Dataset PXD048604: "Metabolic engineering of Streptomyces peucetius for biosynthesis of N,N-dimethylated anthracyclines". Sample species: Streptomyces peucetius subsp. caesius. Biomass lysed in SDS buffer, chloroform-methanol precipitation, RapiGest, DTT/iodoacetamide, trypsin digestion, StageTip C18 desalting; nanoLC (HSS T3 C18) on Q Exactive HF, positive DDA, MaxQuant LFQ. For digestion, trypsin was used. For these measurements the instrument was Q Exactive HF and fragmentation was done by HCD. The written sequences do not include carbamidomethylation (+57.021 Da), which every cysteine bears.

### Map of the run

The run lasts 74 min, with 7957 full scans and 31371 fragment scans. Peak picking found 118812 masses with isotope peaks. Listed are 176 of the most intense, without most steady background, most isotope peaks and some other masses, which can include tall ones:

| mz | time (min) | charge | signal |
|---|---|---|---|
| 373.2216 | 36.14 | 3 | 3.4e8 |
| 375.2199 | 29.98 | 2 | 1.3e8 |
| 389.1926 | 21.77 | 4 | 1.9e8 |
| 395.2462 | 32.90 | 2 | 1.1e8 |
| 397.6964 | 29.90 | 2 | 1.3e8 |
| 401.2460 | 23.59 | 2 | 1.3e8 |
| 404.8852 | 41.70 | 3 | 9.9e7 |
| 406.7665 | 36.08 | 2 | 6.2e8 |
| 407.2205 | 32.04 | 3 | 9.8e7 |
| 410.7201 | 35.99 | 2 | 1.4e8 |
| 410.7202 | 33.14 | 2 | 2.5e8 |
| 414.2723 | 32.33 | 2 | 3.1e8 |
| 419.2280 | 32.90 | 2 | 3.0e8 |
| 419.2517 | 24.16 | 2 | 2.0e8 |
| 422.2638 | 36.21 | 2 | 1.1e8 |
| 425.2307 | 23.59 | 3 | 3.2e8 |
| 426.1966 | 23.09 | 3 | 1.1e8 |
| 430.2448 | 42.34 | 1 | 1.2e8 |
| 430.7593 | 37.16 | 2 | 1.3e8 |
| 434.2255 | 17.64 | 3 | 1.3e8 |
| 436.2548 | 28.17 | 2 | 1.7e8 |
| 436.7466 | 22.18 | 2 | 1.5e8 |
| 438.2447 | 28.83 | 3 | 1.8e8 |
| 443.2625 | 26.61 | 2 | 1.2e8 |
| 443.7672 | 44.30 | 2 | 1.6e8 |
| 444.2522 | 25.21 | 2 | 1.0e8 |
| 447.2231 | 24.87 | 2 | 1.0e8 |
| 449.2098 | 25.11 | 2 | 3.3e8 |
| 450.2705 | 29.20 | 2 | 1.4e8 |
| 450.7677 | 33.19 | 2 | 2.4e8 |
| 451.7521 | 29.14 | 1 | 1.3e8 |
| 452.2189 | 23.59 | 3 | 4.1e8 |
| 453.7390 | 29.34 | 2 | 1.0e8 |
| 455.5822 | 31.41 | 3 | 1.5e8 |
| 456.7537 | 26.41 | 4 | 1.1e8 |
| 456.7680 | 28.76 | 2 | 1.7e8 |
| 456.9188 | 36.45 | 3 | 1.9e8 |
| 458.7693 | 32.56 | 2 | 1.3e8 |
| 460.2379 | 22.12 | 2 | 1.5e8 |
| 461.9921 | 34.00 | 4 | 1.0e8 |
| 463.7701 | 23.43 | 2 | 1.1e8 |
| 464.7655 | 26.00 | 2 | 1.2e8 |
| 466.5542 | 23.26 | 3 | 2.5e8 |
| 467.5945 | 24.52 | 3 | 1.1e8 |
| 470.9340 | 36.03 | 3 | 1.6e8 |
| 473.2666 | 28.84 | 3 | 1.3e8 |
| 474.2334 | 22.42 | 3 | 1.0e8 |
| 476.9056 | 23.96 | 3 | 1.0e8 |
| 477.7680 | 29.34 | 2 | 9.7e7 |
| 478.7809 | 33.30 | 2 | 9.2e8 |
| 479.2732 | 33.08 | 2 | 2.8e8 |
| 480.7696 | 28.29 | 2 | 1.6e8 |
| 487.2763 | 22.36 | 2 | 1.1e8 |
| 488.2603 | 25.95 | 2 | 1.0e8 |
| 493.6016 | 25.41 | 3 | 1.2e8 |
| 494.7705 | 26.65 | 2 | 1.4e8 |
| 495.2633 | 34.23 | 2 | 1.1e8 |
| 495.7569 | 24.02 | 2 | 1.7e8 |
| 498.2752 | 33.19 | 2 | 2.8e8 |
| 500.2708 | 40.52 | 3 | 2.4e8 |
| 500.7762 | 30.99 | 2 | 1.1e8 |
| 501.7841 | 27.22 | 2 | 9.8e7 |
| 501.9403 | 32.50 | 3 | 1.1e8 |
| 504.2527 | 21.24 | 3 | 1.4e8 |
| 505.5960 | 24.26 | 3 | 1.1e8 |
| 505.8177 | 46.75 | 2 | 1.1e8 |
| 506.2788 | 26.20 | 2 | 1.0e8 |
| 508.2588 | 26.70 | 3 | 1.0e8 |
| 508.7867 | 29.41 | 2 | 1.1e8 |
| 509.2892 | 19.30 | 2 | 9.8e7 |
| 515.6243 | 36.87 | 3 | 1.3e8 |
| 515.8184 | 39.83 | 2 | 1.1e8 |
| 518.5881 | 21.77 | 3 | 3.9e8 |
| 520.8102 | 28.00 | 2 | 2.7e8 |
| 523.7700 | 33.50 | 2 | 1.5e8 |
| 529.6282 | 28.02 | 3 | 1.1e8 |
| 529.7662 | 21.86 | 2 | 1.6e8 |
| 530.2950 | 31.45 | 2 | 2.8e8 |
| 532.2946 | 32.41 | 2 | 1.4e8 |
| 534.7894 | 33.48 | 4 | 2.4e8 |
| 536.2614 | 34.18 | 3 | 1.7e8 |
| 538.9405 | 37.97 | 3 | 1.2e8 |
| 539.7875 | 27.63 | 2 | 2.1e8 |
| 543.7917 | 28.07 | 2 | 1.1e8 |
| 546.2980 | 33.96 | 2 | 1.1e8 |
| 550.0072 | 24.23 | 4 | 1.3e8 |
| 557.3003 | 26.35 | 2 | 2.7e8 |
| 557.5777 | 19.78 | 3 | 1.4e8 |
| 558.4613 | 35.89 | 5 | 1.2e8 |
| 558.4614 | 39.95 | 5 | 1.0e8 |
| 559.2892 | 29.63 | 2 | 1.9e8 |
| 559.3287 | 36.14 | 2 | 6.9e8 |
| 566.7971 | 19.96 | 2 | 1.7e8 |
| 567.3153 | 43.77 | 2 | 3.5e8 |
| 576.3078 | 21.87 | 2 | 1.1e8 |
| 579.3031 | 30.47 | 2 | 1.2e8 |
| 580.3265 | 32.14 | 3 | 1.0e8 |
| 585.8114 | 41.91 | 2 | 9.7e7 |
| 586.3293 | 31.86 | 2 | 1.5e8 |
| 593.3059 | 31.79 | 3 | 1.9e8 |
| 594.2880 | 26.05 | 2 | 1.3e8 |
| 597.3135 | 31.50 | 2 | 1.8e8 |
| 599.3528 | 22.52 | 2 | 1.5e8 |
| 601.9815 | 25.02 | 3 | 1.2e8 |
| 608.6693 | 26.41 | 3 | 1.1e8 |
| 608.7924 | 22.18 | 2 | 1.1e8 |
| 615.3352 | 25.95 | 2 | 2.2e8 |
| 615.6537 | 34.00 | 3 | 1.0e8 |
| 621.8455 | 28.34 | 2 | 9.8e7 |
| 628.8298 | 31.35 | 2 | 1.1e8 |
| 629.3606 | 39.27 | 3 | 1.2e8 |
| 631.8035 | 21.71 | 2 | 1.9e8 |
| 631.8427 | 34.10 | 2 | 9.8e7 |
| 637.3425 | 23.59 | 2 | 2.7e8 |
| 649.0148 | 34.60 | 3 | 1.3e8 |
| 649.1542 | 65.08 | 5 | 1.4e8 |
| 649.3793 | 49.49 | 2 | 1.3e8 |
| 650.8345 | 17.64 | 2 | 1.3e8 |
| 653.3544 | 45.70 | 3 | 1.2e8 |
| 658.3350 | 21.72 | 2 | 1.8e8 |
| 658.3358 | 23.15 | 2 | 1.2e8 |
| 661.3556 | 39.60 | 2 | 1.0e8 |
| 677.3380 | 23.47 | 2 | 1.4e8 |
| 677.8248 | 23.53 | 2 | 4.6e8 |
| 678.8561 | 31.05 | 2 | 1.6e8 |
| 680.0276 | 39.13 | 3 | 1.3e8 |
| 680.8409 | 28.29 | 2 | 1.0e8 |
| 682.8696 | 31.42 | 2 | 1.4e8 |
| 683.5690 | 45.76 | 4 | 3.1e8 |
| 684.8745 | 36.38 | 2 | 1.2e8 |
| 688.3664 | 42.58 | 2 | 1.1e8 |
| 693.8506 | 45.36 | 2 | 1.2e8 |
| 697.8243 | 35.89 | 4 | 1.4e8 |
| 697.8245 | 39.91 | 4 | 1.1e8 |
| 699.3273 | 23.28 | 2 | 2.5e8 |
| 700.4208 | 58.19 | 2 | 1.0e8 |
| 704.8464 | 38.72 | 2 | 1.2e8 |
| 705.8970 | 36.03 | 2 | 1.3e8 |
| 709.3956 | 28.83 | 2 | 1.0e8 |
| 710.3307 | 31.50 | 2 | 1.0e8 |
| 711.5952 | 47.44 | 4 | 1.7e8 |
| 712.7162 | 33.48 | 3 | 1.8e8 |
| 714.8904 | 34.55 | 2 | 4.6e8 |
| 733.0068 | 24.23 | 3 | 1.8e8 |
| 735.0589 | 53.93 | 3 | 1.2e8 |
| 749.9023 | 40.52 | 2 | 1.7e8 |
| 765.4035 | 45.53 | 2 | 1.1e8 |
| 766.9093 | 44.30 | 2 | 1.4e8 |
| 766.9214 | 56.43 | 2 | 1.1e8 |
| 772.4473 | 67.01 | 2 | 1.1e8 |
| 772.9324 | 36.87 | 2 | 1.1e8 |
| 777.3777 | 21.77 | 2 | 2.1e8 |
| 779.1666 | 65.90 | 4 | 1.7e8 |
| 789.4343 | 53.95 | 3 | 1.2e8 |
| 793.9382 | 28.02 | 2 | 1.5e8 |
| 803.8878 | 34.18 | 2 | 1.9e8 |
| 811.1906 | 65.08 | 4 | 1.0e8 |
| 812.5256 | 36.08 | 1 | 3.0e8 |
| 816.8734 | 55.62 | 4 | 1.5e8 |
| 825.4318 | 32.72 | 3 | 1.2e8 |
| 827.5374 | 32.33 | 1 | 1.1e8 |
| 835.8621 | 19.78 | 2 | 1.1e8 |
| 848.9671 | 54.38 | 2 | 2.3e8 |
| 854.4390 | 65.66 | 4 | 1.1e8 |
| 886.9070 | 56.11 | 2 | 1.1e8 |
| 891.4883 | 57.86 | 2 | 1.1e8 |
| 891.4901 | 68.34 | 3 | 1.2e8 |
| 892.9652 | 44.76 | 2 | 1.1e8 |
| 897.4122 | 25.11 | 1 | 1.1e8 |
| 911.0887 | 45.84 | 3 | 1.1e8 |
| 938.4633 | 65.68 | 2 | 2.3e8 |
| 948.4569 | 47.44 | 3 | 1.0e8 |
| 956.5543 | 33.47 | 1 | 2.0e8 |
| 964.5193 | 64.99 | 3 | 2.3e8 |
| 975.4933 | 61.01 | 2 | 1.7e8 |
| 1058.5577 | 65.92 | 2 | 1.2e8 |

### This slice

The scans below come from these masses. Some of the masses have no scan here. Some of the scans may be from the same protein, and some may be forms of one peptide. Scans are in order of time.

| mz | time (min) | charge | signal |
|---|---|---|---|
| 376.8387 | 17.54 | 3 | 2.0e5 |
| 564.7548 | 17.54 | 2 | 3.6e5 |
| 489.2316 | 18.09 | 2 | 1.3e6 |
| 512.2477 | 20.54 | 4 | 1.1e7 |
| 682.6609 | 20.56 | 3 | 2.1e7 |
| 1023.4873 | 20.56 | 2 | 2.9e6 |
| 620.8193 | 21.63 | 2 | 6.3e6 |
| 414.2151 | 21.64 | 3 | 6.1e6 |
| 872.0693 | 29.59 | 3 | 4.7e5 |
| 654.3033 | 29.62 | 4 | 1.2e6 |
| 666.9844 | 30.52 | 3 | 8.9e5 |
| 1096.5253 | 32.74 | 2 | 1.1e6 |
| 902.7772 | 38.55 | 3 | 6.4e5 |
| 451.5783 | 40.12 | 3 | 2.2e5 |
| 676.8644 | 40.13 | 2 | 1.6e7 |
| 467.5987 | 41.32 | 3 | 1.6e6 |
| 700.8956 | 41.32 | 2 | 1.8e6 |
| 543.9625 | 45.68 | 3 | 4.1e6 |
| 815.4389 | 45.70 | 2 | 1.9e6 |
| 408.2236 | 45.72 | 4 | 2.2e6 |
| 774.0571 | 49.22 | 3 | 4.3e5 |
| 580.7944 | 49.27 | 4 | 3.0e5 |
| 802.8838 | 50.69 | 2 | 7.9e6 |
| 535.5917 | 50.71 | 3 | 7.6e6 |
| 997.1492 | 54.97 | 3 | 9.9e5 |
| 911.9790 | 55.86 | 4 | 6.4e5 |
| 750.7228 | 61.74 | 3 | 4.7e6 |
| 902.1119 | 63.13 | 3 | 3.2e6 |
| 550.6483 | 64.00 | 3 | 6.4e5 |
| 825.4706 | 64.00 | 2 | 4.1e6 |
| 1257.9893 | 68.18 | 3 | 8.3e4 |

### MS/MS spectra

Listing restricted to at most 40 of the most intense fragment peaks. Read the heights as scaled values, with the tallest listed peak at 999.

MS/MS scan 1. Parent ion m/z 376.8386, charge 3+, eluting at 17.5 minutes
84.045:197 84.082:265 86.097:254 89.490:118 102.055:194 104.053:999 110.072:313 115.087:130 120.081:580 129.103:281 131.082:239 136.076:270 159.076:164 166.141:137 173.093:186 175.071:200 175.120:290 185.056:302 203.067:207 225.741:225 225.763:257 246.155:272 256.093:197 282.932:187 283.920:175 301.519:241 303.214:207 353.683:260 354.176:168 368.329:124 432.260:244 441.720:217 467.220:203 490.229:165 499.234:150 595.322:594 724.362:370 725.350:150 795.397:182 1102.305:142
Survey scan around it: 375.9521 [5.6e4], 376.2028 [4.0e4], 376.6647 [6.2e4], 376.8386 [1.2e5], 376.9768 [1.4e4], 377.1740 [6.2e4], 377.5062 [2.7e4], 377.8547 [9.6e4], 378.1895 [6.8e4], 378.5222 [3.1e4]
Top hit: MDSAEYERK
Estimated confidence: firm
Protein: EF-hand domain-containing protein (OGH68_15715, A0ABY6I7S3)
Explained peaks: y2+ +RK 303.214; y3+ +E 432.260; y4+ +Y 595.322; y5+ +E 724.362; y6+ +A 795.397; y7++ +S 441.720; y8++ +D 499.234; y1-H2O+ 129.103; y5-H2O++ 353.683; y5-NH3++ 354.176; y8-H2O++ 490.229; E-H2O immonium 84.045; K-NH3 immonium 84.082; E immonium 102.055; M immonium 104.053; Y immonium 136.076

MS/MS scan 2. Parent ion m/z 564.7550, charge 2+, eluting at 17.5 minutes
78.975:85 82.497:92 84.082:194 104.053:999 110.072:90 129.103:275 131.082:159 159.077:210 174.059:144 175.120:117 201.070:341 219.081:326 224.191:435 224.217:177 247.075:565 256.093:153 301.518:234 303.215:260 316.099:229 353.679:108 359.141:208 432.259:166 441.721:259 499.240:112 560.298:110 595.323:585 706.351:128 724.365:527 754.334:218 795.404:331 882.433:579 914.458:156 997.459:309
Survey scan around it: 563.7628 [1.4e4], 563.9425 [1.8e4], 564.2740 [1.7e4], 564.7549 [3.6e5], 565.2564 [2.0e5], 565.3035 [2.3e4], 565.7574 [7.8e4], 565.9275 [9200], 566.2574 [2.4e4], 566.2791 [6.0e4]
The same neutral mass as scan 1, at another charge and at about the same time. Shared peaks include scan 1's y2+, y3+, y4+, y5+, y6+, y7++ and y8++.
Top hit: MDSAEYERK
Estimated confidence: firm
Protein: EF-hand domain-containing protein (OGH68_15715, A0ABY6I7S3)
Explained peaks: y2+ +RK 303.215; y3+ +E 432.259; y4+ +Y 595.323; y5+ +E 724.365; y6+ +A 795.404; y7+ +S 882.433; y7++ 441.721; y8+ +D 997.459; y8++ 499.240; b2+ +MD 247.075; y1-H2O+ 129.103; y5-H2O+ 706.351; y5-H2O++ 353.679; b3-H2O+ 316.099; a2+ 219.081; internal-SA-CO 131.082; internal-SA 159.077; K-NH3 immonium 84.082; M immonium 104.053

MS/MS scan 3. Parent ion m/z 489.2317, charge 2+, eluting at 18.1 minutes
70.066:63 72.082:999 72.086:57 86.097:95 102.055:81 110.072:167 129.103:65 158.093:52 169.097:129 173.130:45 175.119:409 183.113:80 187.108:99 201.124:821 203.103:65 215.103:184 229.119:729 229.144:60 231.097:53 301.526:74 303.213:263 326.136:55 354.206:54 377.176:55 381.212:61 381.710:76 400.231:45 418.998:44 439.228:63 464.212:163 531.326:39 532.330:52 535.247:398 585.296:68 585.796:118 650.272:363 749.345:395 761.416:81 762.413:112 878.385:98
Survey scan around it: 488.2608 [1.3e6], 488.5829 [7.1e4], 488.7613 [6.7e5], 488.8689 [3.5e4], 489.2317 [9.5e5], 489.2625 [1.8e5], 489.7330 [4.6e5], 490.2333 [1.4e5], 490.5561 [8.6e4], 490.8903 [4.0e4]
Top hit: VEVDASSDR
Estimated confidence: firm
Explained peaks: y1+ +R 175.119; y3+ +SD 377.176; y4+ +S 464.212; y5+ +A 535.247; y6+ +D 650.272; y7+ +V 749.345; y8+ +E 878.385; b2+ +VE 229.119; y1-NH3+ 158.093; a2+ 201.124; internal-VD-CO 187.108; internal-VD 215.103; V immonium 72.082; E immonium 102.055

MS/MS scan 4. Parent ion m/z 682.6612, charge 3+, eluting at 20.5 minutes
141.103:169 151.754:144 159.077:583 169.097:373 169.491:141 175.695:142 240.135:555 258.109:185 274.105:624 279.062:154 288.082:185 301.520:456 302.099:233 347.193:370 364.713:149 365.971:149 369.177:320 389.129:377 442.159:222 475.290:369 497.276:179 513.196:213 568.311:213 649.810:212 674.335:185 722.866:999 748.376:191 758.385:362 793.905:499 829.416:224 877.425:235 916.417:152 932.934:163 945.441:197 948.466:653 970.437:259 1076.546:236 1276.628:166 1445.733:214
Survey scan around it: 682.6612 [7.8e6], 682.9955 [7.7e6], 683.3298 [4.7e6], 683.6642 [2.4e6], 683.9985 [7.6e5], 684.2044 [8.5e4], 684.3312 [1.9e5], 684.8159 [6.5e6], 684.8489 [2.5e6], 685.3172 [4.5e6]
Top hit: TGDDAAAPAAEKAESADKAEK
Estimated confidence: firm
Explained peaks: y3+ +AEK 347.193; y4+ +K 475.290; y7+ +SAD 748.376; y8+ +E 877.425; y9+ +A 948.466; y10+ +K 1076.546; y12+ +AE 1276.628; y13++ +A 674.335; y14++ +P 722.866; y15++ +A 758.385; y16++ +A 793.905; y17++ +A 829.416; b2+ +TG 159.077; b3+ +D 274.105; b4+ +D 389.129; b5-H2O+ 442.159; b6-H2O+ 513.196; internal-AP-CO 141.103; internal-AP 169.097; internal-AAP 240.135; internal-DAA 258.109; internal-GDD 288.082; internal-DDA 302.099; internal-PAAE 369.177; internal-PAAEKA 568.311

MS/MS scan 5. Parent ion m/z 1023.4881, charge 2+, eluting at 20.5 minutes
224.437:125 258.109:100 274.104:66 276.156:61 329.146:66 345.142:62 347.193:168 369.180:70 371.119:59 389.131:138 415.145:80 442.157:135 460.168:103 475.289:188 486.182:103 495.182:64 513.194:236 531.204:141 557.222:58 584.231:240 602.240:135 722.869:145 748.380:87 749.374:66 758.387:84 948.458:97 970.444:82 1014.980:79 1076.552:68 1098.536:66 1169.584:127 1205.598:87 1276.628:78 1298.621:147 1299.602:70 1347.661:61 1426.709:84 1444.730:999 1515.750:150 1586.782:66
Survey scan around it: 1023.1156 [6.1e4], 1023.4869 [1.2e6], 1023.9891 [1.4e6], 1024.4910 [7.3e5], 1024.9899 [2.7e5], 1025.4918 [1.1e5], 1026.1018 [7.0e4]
The same neutral mass as scan 4, in a different charge state and at about the same time. Recurring here: that scan's y3+, y4+, y7+, y9+, y10+, y12+, y14++ and y15++.
Top hit: TGDDAAAPAAEKAESADKAEK
Estimated confidence: firm
Explained peaks: y2+ +EK 276.156; y3+ +A 347.193; y4+ +K 475.289; y7+ +SAD 748.380; y9+ +AE 948.458; y10+ +K 1076.552; y11+ +E 1205.598; y12+ +A 1276.628; y13+ +A 1347.661; y14+ +P 1444.730; y14++ 722.869; y15+ +A 1515.750; y15++ 758.387; y16+ +A 1586.782; b3+ +TGD 274.104; b4+ +D 389.131; b5+ +A 460.168; b6+ +A 531.204; b7+ +A 602.240; y14-H2O+ 1426.709; y15-H2O++ 749.374; b4-H2O+ 371.119; b5-H2O+ 442.157; b6-H2O+ 513.194; b7-H2O+ 584.231; prec-NH3++ 1014.980; internal-DAA 258.109; internal-DAAA 329.146

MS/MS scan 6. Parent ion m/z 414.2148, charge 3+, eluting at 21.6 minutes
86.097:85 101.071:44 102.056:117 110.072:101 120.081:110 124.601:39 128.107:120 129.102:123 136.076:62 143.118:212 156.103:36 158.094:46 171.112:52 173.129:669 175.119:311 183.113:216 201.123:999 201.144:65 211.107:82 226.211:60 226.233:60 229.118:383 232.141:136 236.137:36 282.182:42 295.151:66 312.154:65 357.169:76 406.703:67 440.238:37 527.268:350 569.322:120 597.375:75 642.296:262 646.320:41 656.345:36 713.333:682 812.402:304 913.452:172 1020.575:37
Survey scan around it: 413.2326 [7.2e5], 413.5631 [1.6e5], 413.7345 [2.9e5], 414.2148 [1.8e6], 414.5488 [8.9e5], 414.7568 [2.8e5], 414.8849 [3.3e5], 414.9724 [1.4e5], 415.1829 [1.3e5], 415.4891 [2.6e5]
Top hit: VEVTVADSQHR
Estimated confidence: firm
Explained peaks: y1+ +R 175.119; y3+ +QH 440.238; y4+ +S 527.268; y5+ +D 642.296; y6+ +A 713.333; y6++ 357.169; y7+ +V 812.402; y7++ 406.703; y8+ +T 913.452; b2+ +VE 229.118; y1-NH3+ 158.094; y2-NH3+ 295.151; b2-H2O+ 211.107; a2+ 201.123; internal-VA-CO 143.118; internal-VA 171.112; Q immonium 101.071; E immonium 102.056; H immonium 110.072

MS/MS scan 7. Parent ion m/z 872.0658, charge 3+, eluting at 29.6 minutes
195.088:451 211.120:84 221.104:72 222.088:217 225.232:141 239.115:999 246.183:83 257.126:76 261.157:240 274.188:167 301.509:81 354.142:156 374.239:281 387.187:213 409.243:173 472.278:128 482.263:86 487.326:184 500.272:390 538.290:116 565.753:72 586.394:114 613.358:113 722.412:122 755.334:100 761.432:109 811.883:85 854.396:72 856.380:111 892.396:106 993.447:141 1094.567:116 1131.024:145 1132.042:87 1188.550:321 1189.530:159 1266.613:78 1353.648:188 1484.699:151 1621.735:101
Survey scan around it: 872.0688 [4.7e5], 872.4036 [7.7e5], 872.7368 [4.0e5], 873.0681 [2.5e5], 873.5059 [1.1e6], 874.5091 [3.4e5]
Top hit: THN[+0.9840]STSGVAHHMSGDEKDAIEYVK
Estimated confidence: firm
Explained peaks: y2+ +VK 246.183; y3+ +Y 409.243; y4+ +E 538.290; y6+ +AI 722.412; y9+ +EKD 1094.567; y11+ +GD 1266.613; y12+ +S 1353.648; y13+ +M 1484.699; y14+ +H 1621.735; y21++ 1131.024; y22++ +N[+0.9840] 1188.550; b2+ +TH 239.115; b3+ +N[+0.9840] 354.142; b9+ 856.380; b10+ +H 993.447; b11++ +H 565.753; b2-H2O+ 221.104; a2+ 211.120

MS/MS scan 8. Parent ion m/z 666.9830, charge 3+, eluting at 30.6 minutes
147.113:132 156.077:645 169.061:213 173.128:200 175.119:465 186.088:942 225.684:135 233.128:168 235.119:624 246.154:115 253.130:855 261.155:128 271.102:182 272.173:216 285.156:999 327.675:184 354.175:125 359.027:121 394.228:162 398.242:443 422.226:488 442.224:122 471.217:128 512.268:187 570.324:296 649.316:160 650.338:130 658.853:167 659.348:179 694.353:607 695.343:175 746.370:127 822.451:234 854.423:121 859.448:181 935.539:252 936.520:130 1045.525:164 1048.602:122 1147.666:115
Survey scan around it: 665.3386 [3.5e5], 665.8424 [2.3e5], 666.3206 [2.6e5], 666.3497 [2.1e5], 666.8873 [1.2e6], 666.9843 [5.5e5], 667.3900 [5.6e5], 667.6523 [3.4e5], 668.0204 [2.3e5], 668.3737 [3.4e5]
Top hit: GRAHPYEGNYSTYLENK
Estimated confidence: fair
Explained peaks: y1+ +K 147.113; y2+ +N 261.155; y7+ 854.423; b4+ 422.226; y5-NH3+ 649.316; a4+ 394.228

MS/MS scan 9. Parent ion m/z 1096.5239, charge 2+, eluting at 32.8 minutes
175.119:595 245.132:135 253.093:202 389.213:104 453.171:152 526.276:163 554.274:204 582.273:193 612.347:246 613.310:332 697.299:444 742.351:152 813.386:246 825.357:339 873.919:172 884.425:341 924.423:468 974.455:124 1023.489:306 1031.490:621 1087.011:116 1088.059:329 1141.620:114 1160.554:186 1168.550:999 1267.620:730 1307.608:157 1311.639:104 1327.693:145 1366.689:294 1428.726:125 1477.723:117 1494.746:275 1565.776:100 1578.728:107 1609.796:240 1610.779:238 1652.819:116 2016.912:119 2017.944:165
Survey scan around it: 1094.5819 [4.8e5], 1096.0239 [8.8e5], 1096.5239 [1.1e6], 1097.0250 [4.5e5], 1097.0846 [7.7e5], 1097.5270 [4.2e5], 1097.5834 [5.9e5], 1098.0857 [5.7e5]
Top hit: no confident match

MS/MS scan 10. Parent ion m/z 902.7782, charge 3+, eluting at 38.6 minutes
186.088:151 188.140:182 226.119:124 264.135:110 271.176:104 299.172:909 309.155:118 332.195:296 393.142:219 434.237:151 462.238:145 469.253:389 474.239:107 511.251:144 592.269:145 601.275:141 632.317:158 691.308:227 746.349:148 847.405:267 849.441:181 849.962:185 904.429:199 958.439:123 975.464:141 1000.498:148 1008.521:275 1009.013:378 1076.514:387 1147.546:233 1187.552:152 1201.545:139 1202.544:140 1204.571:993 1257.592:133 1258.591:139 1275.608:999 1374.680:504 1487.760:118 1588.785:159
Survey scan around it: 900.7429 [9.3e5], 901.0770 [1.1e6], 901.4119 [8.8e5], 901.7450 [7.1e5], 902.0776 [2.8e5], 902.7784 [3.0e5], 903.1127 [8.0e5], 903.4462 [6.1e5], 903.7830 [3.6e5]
Top hit: LGQYGGDPAGTTTLVAGATQTNYHGQK
Estimated confidence: firm
Explained peaks: y3+ +GQK 332.195; y4+ +H 469.253; y5+ +Y 632.317; y6+ +N 746.349; y7+ +T 847.405; y8+ +Q 975.464; y9+ +T 1076.514; y10+ +A 1147.546; y11+ +G 1204.571; y12+ +A 1275.608; y13+ +V 1374.680; y14+ +L 1487.760; y20++ 1008.521; b3+ +LGQ 299.172; b4+ +Y 462.238; b7+ +GGD 691.308; y8-NH3+ 958.439; y11-NH3+ 1187.552; y12-H2O+ 1257.592; y12-NH3+ 1258.591; b13-H2O+ 1201.545; b13-NH3+ 1202.544; a3+ 271.176; a4+ 434.237; internal-GQ 186.088; internal-PAG 226.119; internal-YGGD 393.142

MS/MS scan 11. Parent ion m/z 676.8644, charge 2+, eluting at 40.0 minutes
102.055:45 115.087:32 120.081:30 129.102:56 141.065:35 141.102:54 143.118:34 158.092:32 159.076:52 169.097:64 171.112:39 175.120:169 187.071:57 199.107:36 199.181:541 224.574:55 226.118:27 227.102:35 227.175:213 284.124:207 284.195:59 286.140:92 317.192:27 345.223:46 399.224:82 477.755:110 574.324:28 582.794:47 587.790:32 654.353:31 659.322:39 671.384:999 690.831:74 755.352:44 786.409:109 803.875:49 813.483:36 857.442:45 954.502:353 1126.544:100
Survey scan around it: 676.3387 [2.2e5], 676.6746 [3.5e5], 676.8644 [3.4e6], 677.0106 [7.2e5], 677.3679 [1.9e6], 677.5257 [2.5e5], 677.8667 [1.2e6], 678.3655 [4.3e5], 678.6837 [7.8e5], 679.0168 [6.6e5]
Top hit: LLGDPADPGSLAAR
Estimated confidence: firm
Explained peaks: y1+ +R 175.120; y3+ +AA 317.192; y6+ +GSL 574.324; y7+ +P 671.384; y8+ +D 786.409; y9+ +A 857.442; y10+ +P 954.502; y10++ 477.755; y12+ +GD 1126.544; b2+ +LL 227.175; b3+ +G 284.195; b4+ +D 399.224; y1-NH3+ 158.092; y7-NH3+ 654.353; a2+ 199.181; internal-PA-CO 141.102; internal-LG-CO 143.118; internal-AD-CO 159.076; internal-PA 169.097; internal-LG 171.112; internal-AD 187.071; internal-DPA 284.124; internal-LGD 286.140

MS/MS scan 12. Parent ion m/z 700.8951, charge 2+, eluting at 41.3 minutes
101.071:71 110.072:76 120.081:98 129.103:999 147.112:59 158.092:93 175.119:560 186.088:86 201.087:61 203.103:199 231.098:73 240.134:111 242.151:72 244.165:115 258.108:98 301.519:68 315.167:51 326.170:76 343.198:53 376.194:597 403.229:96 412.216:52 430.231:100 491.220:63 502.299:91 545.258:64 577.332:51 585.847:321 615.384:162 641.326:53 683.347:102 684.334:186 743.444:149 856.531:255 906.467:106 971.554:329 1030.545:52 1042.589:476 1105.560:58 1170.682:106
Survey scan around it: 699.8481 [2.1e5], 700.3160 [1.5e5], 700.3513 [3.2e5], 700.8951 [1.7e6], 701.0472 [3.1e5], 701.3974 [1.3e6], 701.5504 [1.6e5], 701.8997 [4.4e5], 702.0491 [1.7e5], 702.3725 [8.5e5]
Top hit: TEKADLQLVLDR
Estimated confidence: firm
Explained peaks: y1+ +R 175.119; y3+ +LD 403.229; y4+ +V 502.299; y5+ +L 615.384; y6+ +Q 743.444; y7+ +L 856.531; y8+ +D 971.554; y9+ +A 1042.589; y10+ +K 1170.682; y10++ 585.847; b2+ +TE 231.098; b4+ +KA 430.231; b5+ +D 545.258; y1-NH3+ 158.092; y10-NH3++ 577.332; b4-H2O+ 412.216; a2+ 203.103; internal-LQ 242.151; internal-KAD 315.167; Q immonium 101.071

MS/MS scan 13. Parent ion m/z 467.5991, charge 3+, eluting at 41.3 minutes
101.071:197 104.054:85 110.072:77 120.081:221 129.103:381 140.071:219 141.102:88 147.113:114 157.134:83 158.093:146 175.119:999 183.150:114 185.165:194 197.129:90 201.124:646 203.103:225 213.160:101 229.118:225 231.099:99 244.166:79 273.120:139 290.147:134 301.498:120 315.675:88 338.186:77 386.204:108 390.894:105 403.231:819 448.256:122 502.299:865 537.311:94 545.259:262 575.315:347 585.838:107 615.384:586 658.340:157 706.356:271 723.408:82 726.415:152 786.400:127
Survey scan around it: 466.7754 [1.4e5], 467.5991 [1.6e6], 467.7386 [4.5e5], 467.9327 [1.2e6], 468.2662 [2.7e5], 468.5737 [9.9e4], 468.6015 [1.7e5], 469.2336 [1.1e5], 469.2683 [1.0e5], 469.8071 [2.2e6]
Same neutral mass as scan 12, in a different charge state and at about the same time. Shared peaks include scan 12's b2+, b5+, y1+, y3+, y4+ and y5+.
Top hit: TEKADLQLVLDR
Estimated confidence: firm
Explained peaks: y1+ +R 175.119; y2+ +D 290.147; y3+ +L 403.231; y4+ +V 502.299; y5+ +L 615.384; b2+ +TE 231.099; b5+ +KAD 545.259; b6+ +L 658.340; b7+ +Q 786.400; y1-NH3+ 158.093; y2-NH3+ 273.120; y3-NH3+ 386.204; y6-NH3+ 726.415; a2+ 203.103; internal-LV-CO 185.165; internal-DL-CO 201.124; internal-LV 213.160; internal-DL 229.118; Q immonium 101.071

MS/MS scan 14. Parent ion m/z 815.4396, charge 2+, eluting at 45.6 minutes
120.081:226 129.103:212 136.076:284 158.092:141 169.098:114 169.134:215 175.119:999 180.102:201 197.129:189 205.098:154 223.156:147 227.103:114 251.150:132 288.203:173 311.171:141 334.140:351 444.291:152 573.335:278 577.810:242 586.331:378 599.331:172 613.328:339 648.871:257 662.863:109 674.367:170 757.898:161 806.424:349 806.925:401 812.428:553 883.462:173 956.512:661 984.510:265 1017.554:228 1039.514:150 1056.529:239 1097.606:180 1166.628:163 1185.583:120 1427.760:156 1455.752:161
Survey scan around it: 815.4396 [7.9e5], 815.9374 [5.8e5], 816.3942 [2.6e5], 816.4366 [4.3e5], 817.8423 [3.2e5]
Top hit: FGEIARPFVHAVMR
Estimated confidence: firm
Protein: EF-hand domain-containing protein (OGH68_15715, A0ABY6I7S3)
Explained peaks: y1+ +R 175.119; y5+ 613.328; y8+ +PFV 956.512; y11++ +IAR 648.871; b2+ +FG 205.098; b3+ +E 334.140; b6+ +IAR 674.367; b9+ +PFV 1017.554; b10++ +H 577.810; b12++ +AV 662.863; b13+ +M 1455.752; y1-NH3+ 158.092; y10-NH3+ 1166.628; a13+ 1427.760; prec-H2O++ 806.424; prec-NH3++ 806.925; F immonium 120.081

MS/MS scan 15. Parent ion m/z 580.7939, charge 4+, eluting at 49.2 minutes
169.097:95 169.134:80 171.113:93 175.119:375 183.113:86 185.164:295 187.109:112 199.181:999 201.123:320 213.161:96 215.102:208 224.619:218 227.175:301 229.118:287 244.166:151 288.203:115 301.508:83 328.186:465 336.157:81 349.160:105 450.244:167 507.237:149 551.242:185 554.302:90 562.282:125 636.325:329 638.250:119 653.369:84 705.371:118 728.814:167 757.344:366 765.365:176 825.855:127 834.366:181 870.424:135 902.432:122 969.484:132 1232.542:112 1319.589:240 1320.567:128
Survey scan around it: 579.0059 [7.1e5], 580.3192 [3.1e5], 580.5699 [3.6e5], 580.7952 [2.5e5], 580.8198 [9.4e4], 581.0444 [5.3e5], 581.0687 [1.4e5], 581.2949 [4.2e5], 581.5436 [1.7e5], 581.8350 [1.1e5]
Top hit: IIVDLVPNHSSDQHEWFQR
Estimated confidence: firm
Protein: Glycoside hydrolase family 13 protein (OGH68_28795, A0ABY6IH92)
Explained peaks: y1+ +R 175.119; y3+ +FQ 450.244; y4+ +W 636.325; y5+ +E 765.365; y6+ +H 902.432; y9+ +SDQ 1232.542; y10+ +S 1319.589; y11++ +H 728.814; y13++ +PN 834.366; b2+ +II 227.175; b15+++ 562.282; y7-NH3++ 507.237; y13-NH3++ 825.855; a2+ 199.181; internal-IV-CO 185.164; internal-VD-CO 187.109; internal-DL-CO 201.123; internal-IV 213.161; internal-VD 215.102; internal-DL 229.118; internal-IVD 328.186; internal-PNH 349.160; internal-PNHSSD 638.250
Probably mixed in: ELRGDADLVIDTSGLNVHELR [z=4] - y2+ 288.203; y4+ 554.302; y5+ 653.369; b7+ 757.344; b8+ 870.424

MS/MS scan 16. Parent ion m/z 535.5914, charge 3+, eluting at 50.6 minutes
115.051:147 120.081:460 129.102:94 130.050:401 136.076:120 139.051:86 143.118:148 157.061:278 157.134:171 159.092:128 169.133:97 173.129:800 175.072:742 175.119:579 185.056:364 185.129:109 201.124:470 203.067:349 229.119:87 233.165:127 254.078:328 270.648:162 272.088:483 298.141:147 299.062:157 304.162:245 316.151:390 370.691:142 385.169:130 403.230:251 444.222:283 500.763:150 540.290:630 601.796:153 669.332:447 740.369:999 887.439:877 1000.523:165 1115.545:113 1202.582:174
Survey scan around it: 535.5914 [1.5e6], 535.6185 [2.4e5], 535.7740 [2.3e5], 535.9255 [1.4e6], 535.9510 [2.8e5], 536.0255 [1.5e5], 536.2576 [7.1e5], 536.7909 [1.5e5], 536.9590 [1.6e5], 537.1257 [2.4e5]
Top hit: DSSLSDLFAEHVER
Estimated confidence: firm
Explained peaks: y1+ +R 175.119; y2+ +E 304.162; y3+ +V 403.230; y4+ +H 540.290; y4++ 270.648; y5+ +E 669.332; y6+ +A 740.369; y6++ 370.691; y7+ +F 887.439; y7++ 444.222; y8+ +L 1000.523; y8++ 500.763; y9+ +D 1115.545; y10+ +S 1202.582; y10++ 601.796; b2+ +DS 203.067; b2-H2O+ 185.056; b3-H2O+ 272.088; b4-H2O+ 385.169; a2+ 175.072; internal-SL-CO 173.129; internal-SL 201.124; internal-DL 229.119; internal-LSD-H2O 298.141; internal-LSD 316.151; F immonium 120.081

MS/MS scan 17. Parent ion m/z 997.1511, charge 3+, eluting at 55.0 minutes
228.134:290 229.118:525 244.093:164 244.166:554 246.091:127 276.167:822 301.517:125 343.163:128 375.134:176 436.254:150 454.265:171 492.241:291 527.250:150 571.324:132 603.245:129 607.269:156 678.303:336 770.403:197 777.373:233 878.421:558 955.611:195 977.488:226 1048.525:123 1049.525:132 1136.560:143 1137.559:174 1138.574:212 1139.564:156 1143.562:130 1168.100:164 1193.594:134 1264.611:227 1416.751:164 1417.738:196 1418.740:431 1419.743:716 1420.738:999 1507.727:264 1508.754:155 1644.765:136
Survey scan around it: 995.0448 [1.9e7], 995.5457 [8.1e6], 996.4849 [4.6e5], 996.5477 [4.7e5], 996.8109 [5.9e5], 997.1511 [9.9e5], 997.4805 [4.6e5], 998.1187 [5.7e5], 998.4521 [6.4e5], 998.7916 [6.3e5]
Top hit: VEMNEVDATLLQHSGVSEAVTVADTDTR isolated at M+2
Estimated confidence: firm
Explained peaks: y2+ +TR 276.167; y4+ +TD 492.241; y5+ +D 607.269; y6+ +A 678.303; y7+ +V 777.373; y8+ +T 878.421; y9+ +V 977.488; y10+ +A 1048.525; y12+ +SE 1264.611; y15+ +SGV 1507.727; y16+ +H 1644.765; y22++ 1143.562; b2+ +VE 229.118; b5+ +MNE 603.245; internal-NEV 343.163; internal-EMN 375.134; y10+ isotope 1049.525

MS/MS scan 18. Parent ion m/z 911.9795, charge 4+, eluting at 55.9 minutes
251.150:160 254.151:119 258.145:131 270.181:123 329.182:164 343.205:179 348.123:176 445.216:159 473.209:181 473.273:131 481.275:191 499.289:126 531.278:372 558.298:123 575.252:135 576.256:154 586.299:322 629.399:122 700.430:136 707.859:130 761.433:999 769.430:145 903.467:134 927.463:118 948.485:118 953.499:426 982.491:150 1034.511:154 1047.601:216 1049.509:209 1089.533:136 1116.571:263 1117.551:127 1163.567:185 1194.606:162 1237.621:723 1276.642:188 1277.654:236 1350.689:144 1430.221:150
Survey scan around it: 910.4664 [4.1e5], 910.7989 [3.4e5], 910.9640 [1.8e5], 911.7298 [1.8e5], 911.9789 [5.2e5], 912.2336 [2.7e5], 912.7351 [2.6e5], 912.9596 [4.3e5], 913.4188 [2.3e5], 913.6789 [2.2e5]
Top hit: VGSLAAVTSPPYDVVVRPDGLHHLESADPYNIVR isolated at M+1
Estimated confidence: speculative
Explained peaks: y6+ 761.433; y9+ +SAD 1034.511; y10+ +E 1163.567; y11+ +L 1276.642; y25+++ 953.499; y26+++ +S 982.491; b6+ 499.289; b6-H2O+ 481.275; internal-GSL 258.145; internal-GSLA 329.182; y11+ isotope 1277.654

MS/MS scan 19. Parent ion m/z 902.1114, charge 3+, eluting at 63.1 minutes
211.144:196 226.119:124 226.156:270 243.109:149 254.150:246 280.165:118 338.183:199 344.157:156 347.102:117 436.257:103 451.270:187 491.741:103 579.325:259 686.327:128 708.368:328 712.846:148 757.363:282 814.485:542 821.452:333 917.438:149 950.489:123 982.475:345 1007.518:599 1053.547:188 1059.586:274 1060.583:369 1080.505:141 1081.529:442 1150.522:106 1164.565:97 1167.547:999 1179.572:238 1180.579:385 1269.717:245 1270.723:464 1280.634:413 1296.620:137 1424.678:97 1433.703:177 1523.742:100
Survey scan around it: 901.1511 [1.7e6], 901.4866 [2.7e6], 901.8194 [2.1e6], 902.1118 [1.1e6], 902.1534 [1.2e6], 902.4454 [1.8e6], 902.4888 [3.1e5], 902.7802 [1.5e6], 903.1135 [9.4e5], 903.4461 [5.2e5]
Top hit: IDWDRAPQVTNQLCGEIEQLYR
Estimated confidence: firm
Explained peaks: y2+ +YR 338.183; y3+ +L 451.270; y4+ +Q 579.325; y5+ +E 708.368; y6+ +I 821.452; y7+ +E 950.489; y8+ +G 1007.518; y9+ +C 1167.547; y10+ +L 1280.634; b5+ 686.327; b6+ +A 757.363; b8+ +PQ 982.475; b8++ 491.741; b12++ 712.846; y9-NH3+ 1150.522; y15-NH3++ 917.438; internal-PQ 226.119; internal-NQ 243.109; internal-TNQ 344.157; internal-CGE 347.102
Probably mixed in: KANETIMEYVPGVPISASPPAIAFAK [z=3] - y4+ 436.257; y8+ 814.485; y11+ 1059.586; b9+ 1080.505; b10+ 1179.572; y13+ 1269.717

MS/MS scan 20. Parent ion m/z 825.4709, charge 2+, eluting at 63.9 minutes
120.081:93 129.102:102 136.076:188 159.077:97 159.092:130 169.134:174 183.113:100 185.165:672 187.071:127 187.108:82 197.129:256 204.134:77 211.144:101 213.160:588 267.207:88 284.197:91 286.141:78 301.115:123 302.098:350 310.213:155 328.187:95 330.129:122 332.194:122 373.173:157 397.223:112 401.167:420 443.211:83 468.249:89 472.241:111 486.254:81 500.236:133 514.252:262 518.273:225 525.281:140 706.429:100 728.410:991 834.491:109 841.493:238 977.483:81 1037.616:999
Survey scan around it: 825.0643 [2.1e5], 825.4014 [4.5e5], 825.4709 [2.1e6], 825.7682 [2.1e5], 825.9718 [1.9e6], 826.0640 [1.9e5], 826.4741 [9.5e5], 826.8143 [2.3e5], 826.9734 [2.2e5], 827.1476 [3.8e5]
Top hit: IVADDVPVLPLWQGK
Estimated confidence: firm
Explained peaks: y2+ +GK 204.134; y3+ +Q 332.194; y4+ +W 518.273; y6+ +PL 728.410; y7+ +L 841.493; y9+ +PV 1037.616; b2+ +IV 213.160; b3+ +A 284.197; b5+ +DD 514.252; y1-H2O+ 129.102; y2-NH3+ 187.108; a2+ 185.165; a5+ 486.254; internal-AD-CO 159.077; internal-VP-CO 169.134; internal-AD 187.071; internal-VP 197.129; internal-LP 211.144; internal-VAD 286.141; internal-ADD 302.098; internal-PVL 310.213; internal-DDV 330.129; internal-PLW 397.223; internal-VADD 401.167; internal-PLWQ 525.281; internal-PVLPLW 706.429; W immonium 159.092

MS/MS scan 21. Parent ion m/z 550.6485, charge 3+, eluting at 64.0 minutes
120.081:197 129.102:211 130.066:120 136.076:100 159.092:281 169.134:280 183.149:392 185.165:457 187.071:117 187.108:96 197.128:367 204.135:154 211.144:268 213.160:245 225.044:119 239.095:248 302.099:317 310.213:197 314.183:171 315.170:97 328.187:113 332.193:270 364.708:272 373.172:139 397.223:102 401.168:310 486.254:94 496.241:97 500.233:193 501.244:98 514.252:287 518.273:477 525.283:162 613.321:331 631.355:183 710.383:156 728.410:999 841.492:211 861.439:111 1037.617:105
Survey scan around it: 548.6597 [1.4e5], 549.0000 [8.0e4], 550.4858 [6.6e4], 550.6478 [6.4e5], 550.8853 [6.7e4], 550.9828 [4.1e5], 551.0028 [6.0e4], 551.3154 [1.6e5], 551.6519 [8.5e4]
Same neutral mass as scan 20, at another charge and at about the same time. The peaks in common include scan 20's b2+, b5+, y2+, y3+, y4+, y6+, y7+ and y9+.
Top hit: IVADDVPVLPLWQGK
Estimated confidence: firm
Explained peaks: y2+ +GK 204.135; y3+ +Q 332.193; y4+ +W 518.273; y5+ +L 631.355; y6+ +P 728.410; y6++ 364.708; y7+ +L 841.492; y9+ +PV 1037.617; b2+ +IV 213.160; b5+ +ADD 514.252; b6+ +V 613.321; y1-H2O+ 129.102; y2-NH3+ 187.108; y3-H2O+ 314.183; y3-NH3+ 315.170; y4-NH3+ 501.244; b5-H2O+ 496.241; a2+ 185.165; a5+ 486.254; internal-VP-CO 169.134; internal-LP-CO 183.149; internal-AD 187.071; internal-VP 197.128; internal-LP 211.144; internal-ADD 302.099; internal-PVL 310.213; internal-PLW 397.223; internal-VADD 401.168; internal-PLWQ 525.283; W immonium 159.092

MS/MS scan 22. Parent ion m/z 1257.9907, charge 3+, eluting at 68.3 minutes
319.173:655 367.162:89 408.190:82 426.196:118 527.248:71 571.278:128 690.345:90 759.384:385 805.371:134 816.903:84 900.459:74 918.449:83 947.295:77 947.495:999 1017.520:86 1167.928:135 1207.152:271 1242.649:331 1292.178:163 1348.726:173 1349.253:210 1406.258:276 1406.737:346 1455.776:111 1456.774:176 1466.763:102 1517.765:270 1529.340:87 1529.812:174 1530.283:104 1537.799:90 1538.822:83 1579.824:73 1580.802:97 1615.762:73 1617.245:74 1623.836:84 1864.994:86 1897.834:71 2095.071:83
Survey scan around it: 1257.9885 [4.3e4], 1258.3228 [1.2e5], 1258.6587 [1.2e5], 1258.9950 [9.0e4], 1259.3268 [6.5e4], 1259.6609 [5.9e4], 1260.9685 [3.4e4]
Top hit: AAEPGTSTFVDLVAPVVTAVTLN[+0.9840]GERLDPAVVFDGSR
Estimated confidence: good
Explained peaks: y3+ +GSR 319.173; y9+ 947.495; y14+ 1517.765; y14++ 759.384; y15++ +N[+0.9840] 816.903; y23++ 1207.152; y24++ +A 1242.649; y25++ +V 1292.178; y26++ +L 1348.726; y27++ +D 1406.258; y28++ +V 1455.776; y29++ +F 1529.340; y30++ +T 1579.824; b5+ 426.196; b6+ +T 527.248; y15-NH3+ 1615.762; b5-H2O+ 408.190; b16-H2O+ 1537.799

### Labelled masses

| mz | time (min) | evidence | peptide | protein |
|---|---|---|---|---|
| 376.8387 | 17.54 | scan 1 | MDSAEYERK | EF-hand domain-containing protein (A0ABY6I7S3) |
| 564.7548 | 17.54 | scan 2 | MDSAEYERK | EF-hand domain-containing protein (A0ABY6I7S3) |
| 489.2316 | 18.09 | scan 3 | VEVDASSDR | - |
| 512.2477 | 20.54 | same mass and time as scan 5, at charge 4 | TGDDAAAPAAEKAESADKAEK | - |
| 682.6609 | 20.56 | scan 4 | TGDDAAAPAAEKAESADKAEK | - |
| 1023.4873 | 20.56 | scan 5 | TGDDAAAPAAEKAESADKAEK | - |
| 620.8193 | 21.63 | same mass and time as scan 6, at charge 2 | VEVTVADSQHR | - |
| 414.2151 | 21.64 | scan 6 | VEVTVADSQHR | - |
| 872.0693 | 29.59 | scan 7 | THN[+0.9840]STSGVAHHMSGDEKDAIEYVK | - |
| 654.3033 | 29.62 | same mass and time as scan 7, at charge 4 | THN[+0.9840]STSGVAHHMSGDEKDAIEYVK | - |
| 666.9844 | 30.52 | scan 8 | GRAHPYEGNYSTYLENK (uncertain) | - |
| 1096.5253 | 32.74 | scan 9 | unassigned | - |
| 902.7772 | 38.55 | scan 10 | LGQYGGDPAGTTTLVAGATQTNYHGQK | - |
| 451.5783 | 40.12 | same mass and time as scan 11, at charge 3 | LLGDPADPGSLAAR | - |
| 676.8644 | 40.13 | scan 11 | LLGDPADPGSLAAR | - |
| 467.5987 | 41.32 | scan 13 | TEKADLQLVLDR | - |
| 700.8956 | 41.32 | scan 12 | TEKADLQLVLDR | - |
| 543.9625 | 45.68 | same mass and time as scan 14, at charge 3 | FGEIARPFVHAVMR | EF-hand domain-containing protein (A0ABY6I7S3) |
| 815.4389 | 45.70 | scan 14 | FGEIARPFVHAVMR | EF-hand domain-containing protein (A0ABY6I7S3) |
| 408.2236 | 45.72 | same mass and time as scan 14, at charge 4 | FGEIARPFVHAVMR | EF-hand domain-containing protein (A0ABY6I7S3) |
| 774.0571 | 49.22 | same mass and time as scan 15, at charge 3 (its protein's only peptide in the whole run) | IIVDLVPNHSSDQHEWFQR | Glycoside hydrolase family 13 protein (A0ABY6IH92) (rests on one peptide) |
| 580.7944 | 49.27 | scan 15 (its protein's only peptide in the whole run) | IIVDLVPNHSSDQHEWFQR | Glycoside hydrolase family 13 protein (A0ABY6IH92) (rests on one peptide) |
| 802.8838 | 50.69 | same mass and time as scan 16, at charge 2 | DSSLSDLFAEHVER | - |
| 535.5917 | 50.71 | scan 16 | DSSLSDLFAEHVER | - |
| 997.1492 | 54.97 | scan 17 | VEMNEVDATLLQHSGVSEAVTVADTDTR isolated at M+2 | - |
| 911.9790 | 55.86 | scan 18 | VGSLAAVTSPPYDVVVRPDGLHHLESADPYNIVR isolated at M+1 (only a guess) | - |
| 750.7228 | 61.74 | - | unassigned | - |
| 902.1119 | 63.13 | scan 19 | IDWDRAPQVTNQLCGEIEQLYR | - |
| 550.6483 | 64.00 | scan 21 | IVADDVPVLPLWQGK | - |
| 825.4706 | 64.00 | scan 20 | IVADDVPVLPLWQGK | - |
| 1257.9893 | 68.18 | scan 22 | AAEPGTSTFVDLVAPVVTAVTLN[+0.9840]GERLDPAVVFDGSR | - |

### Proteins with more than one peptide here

- Scans 1, 2 and 14: 2 peptides of EF-hand domain-containing protein (OGH68_15715, A0ABY6I7S3). These scans cover residues 1-9 and 96-109 of its 171 residues.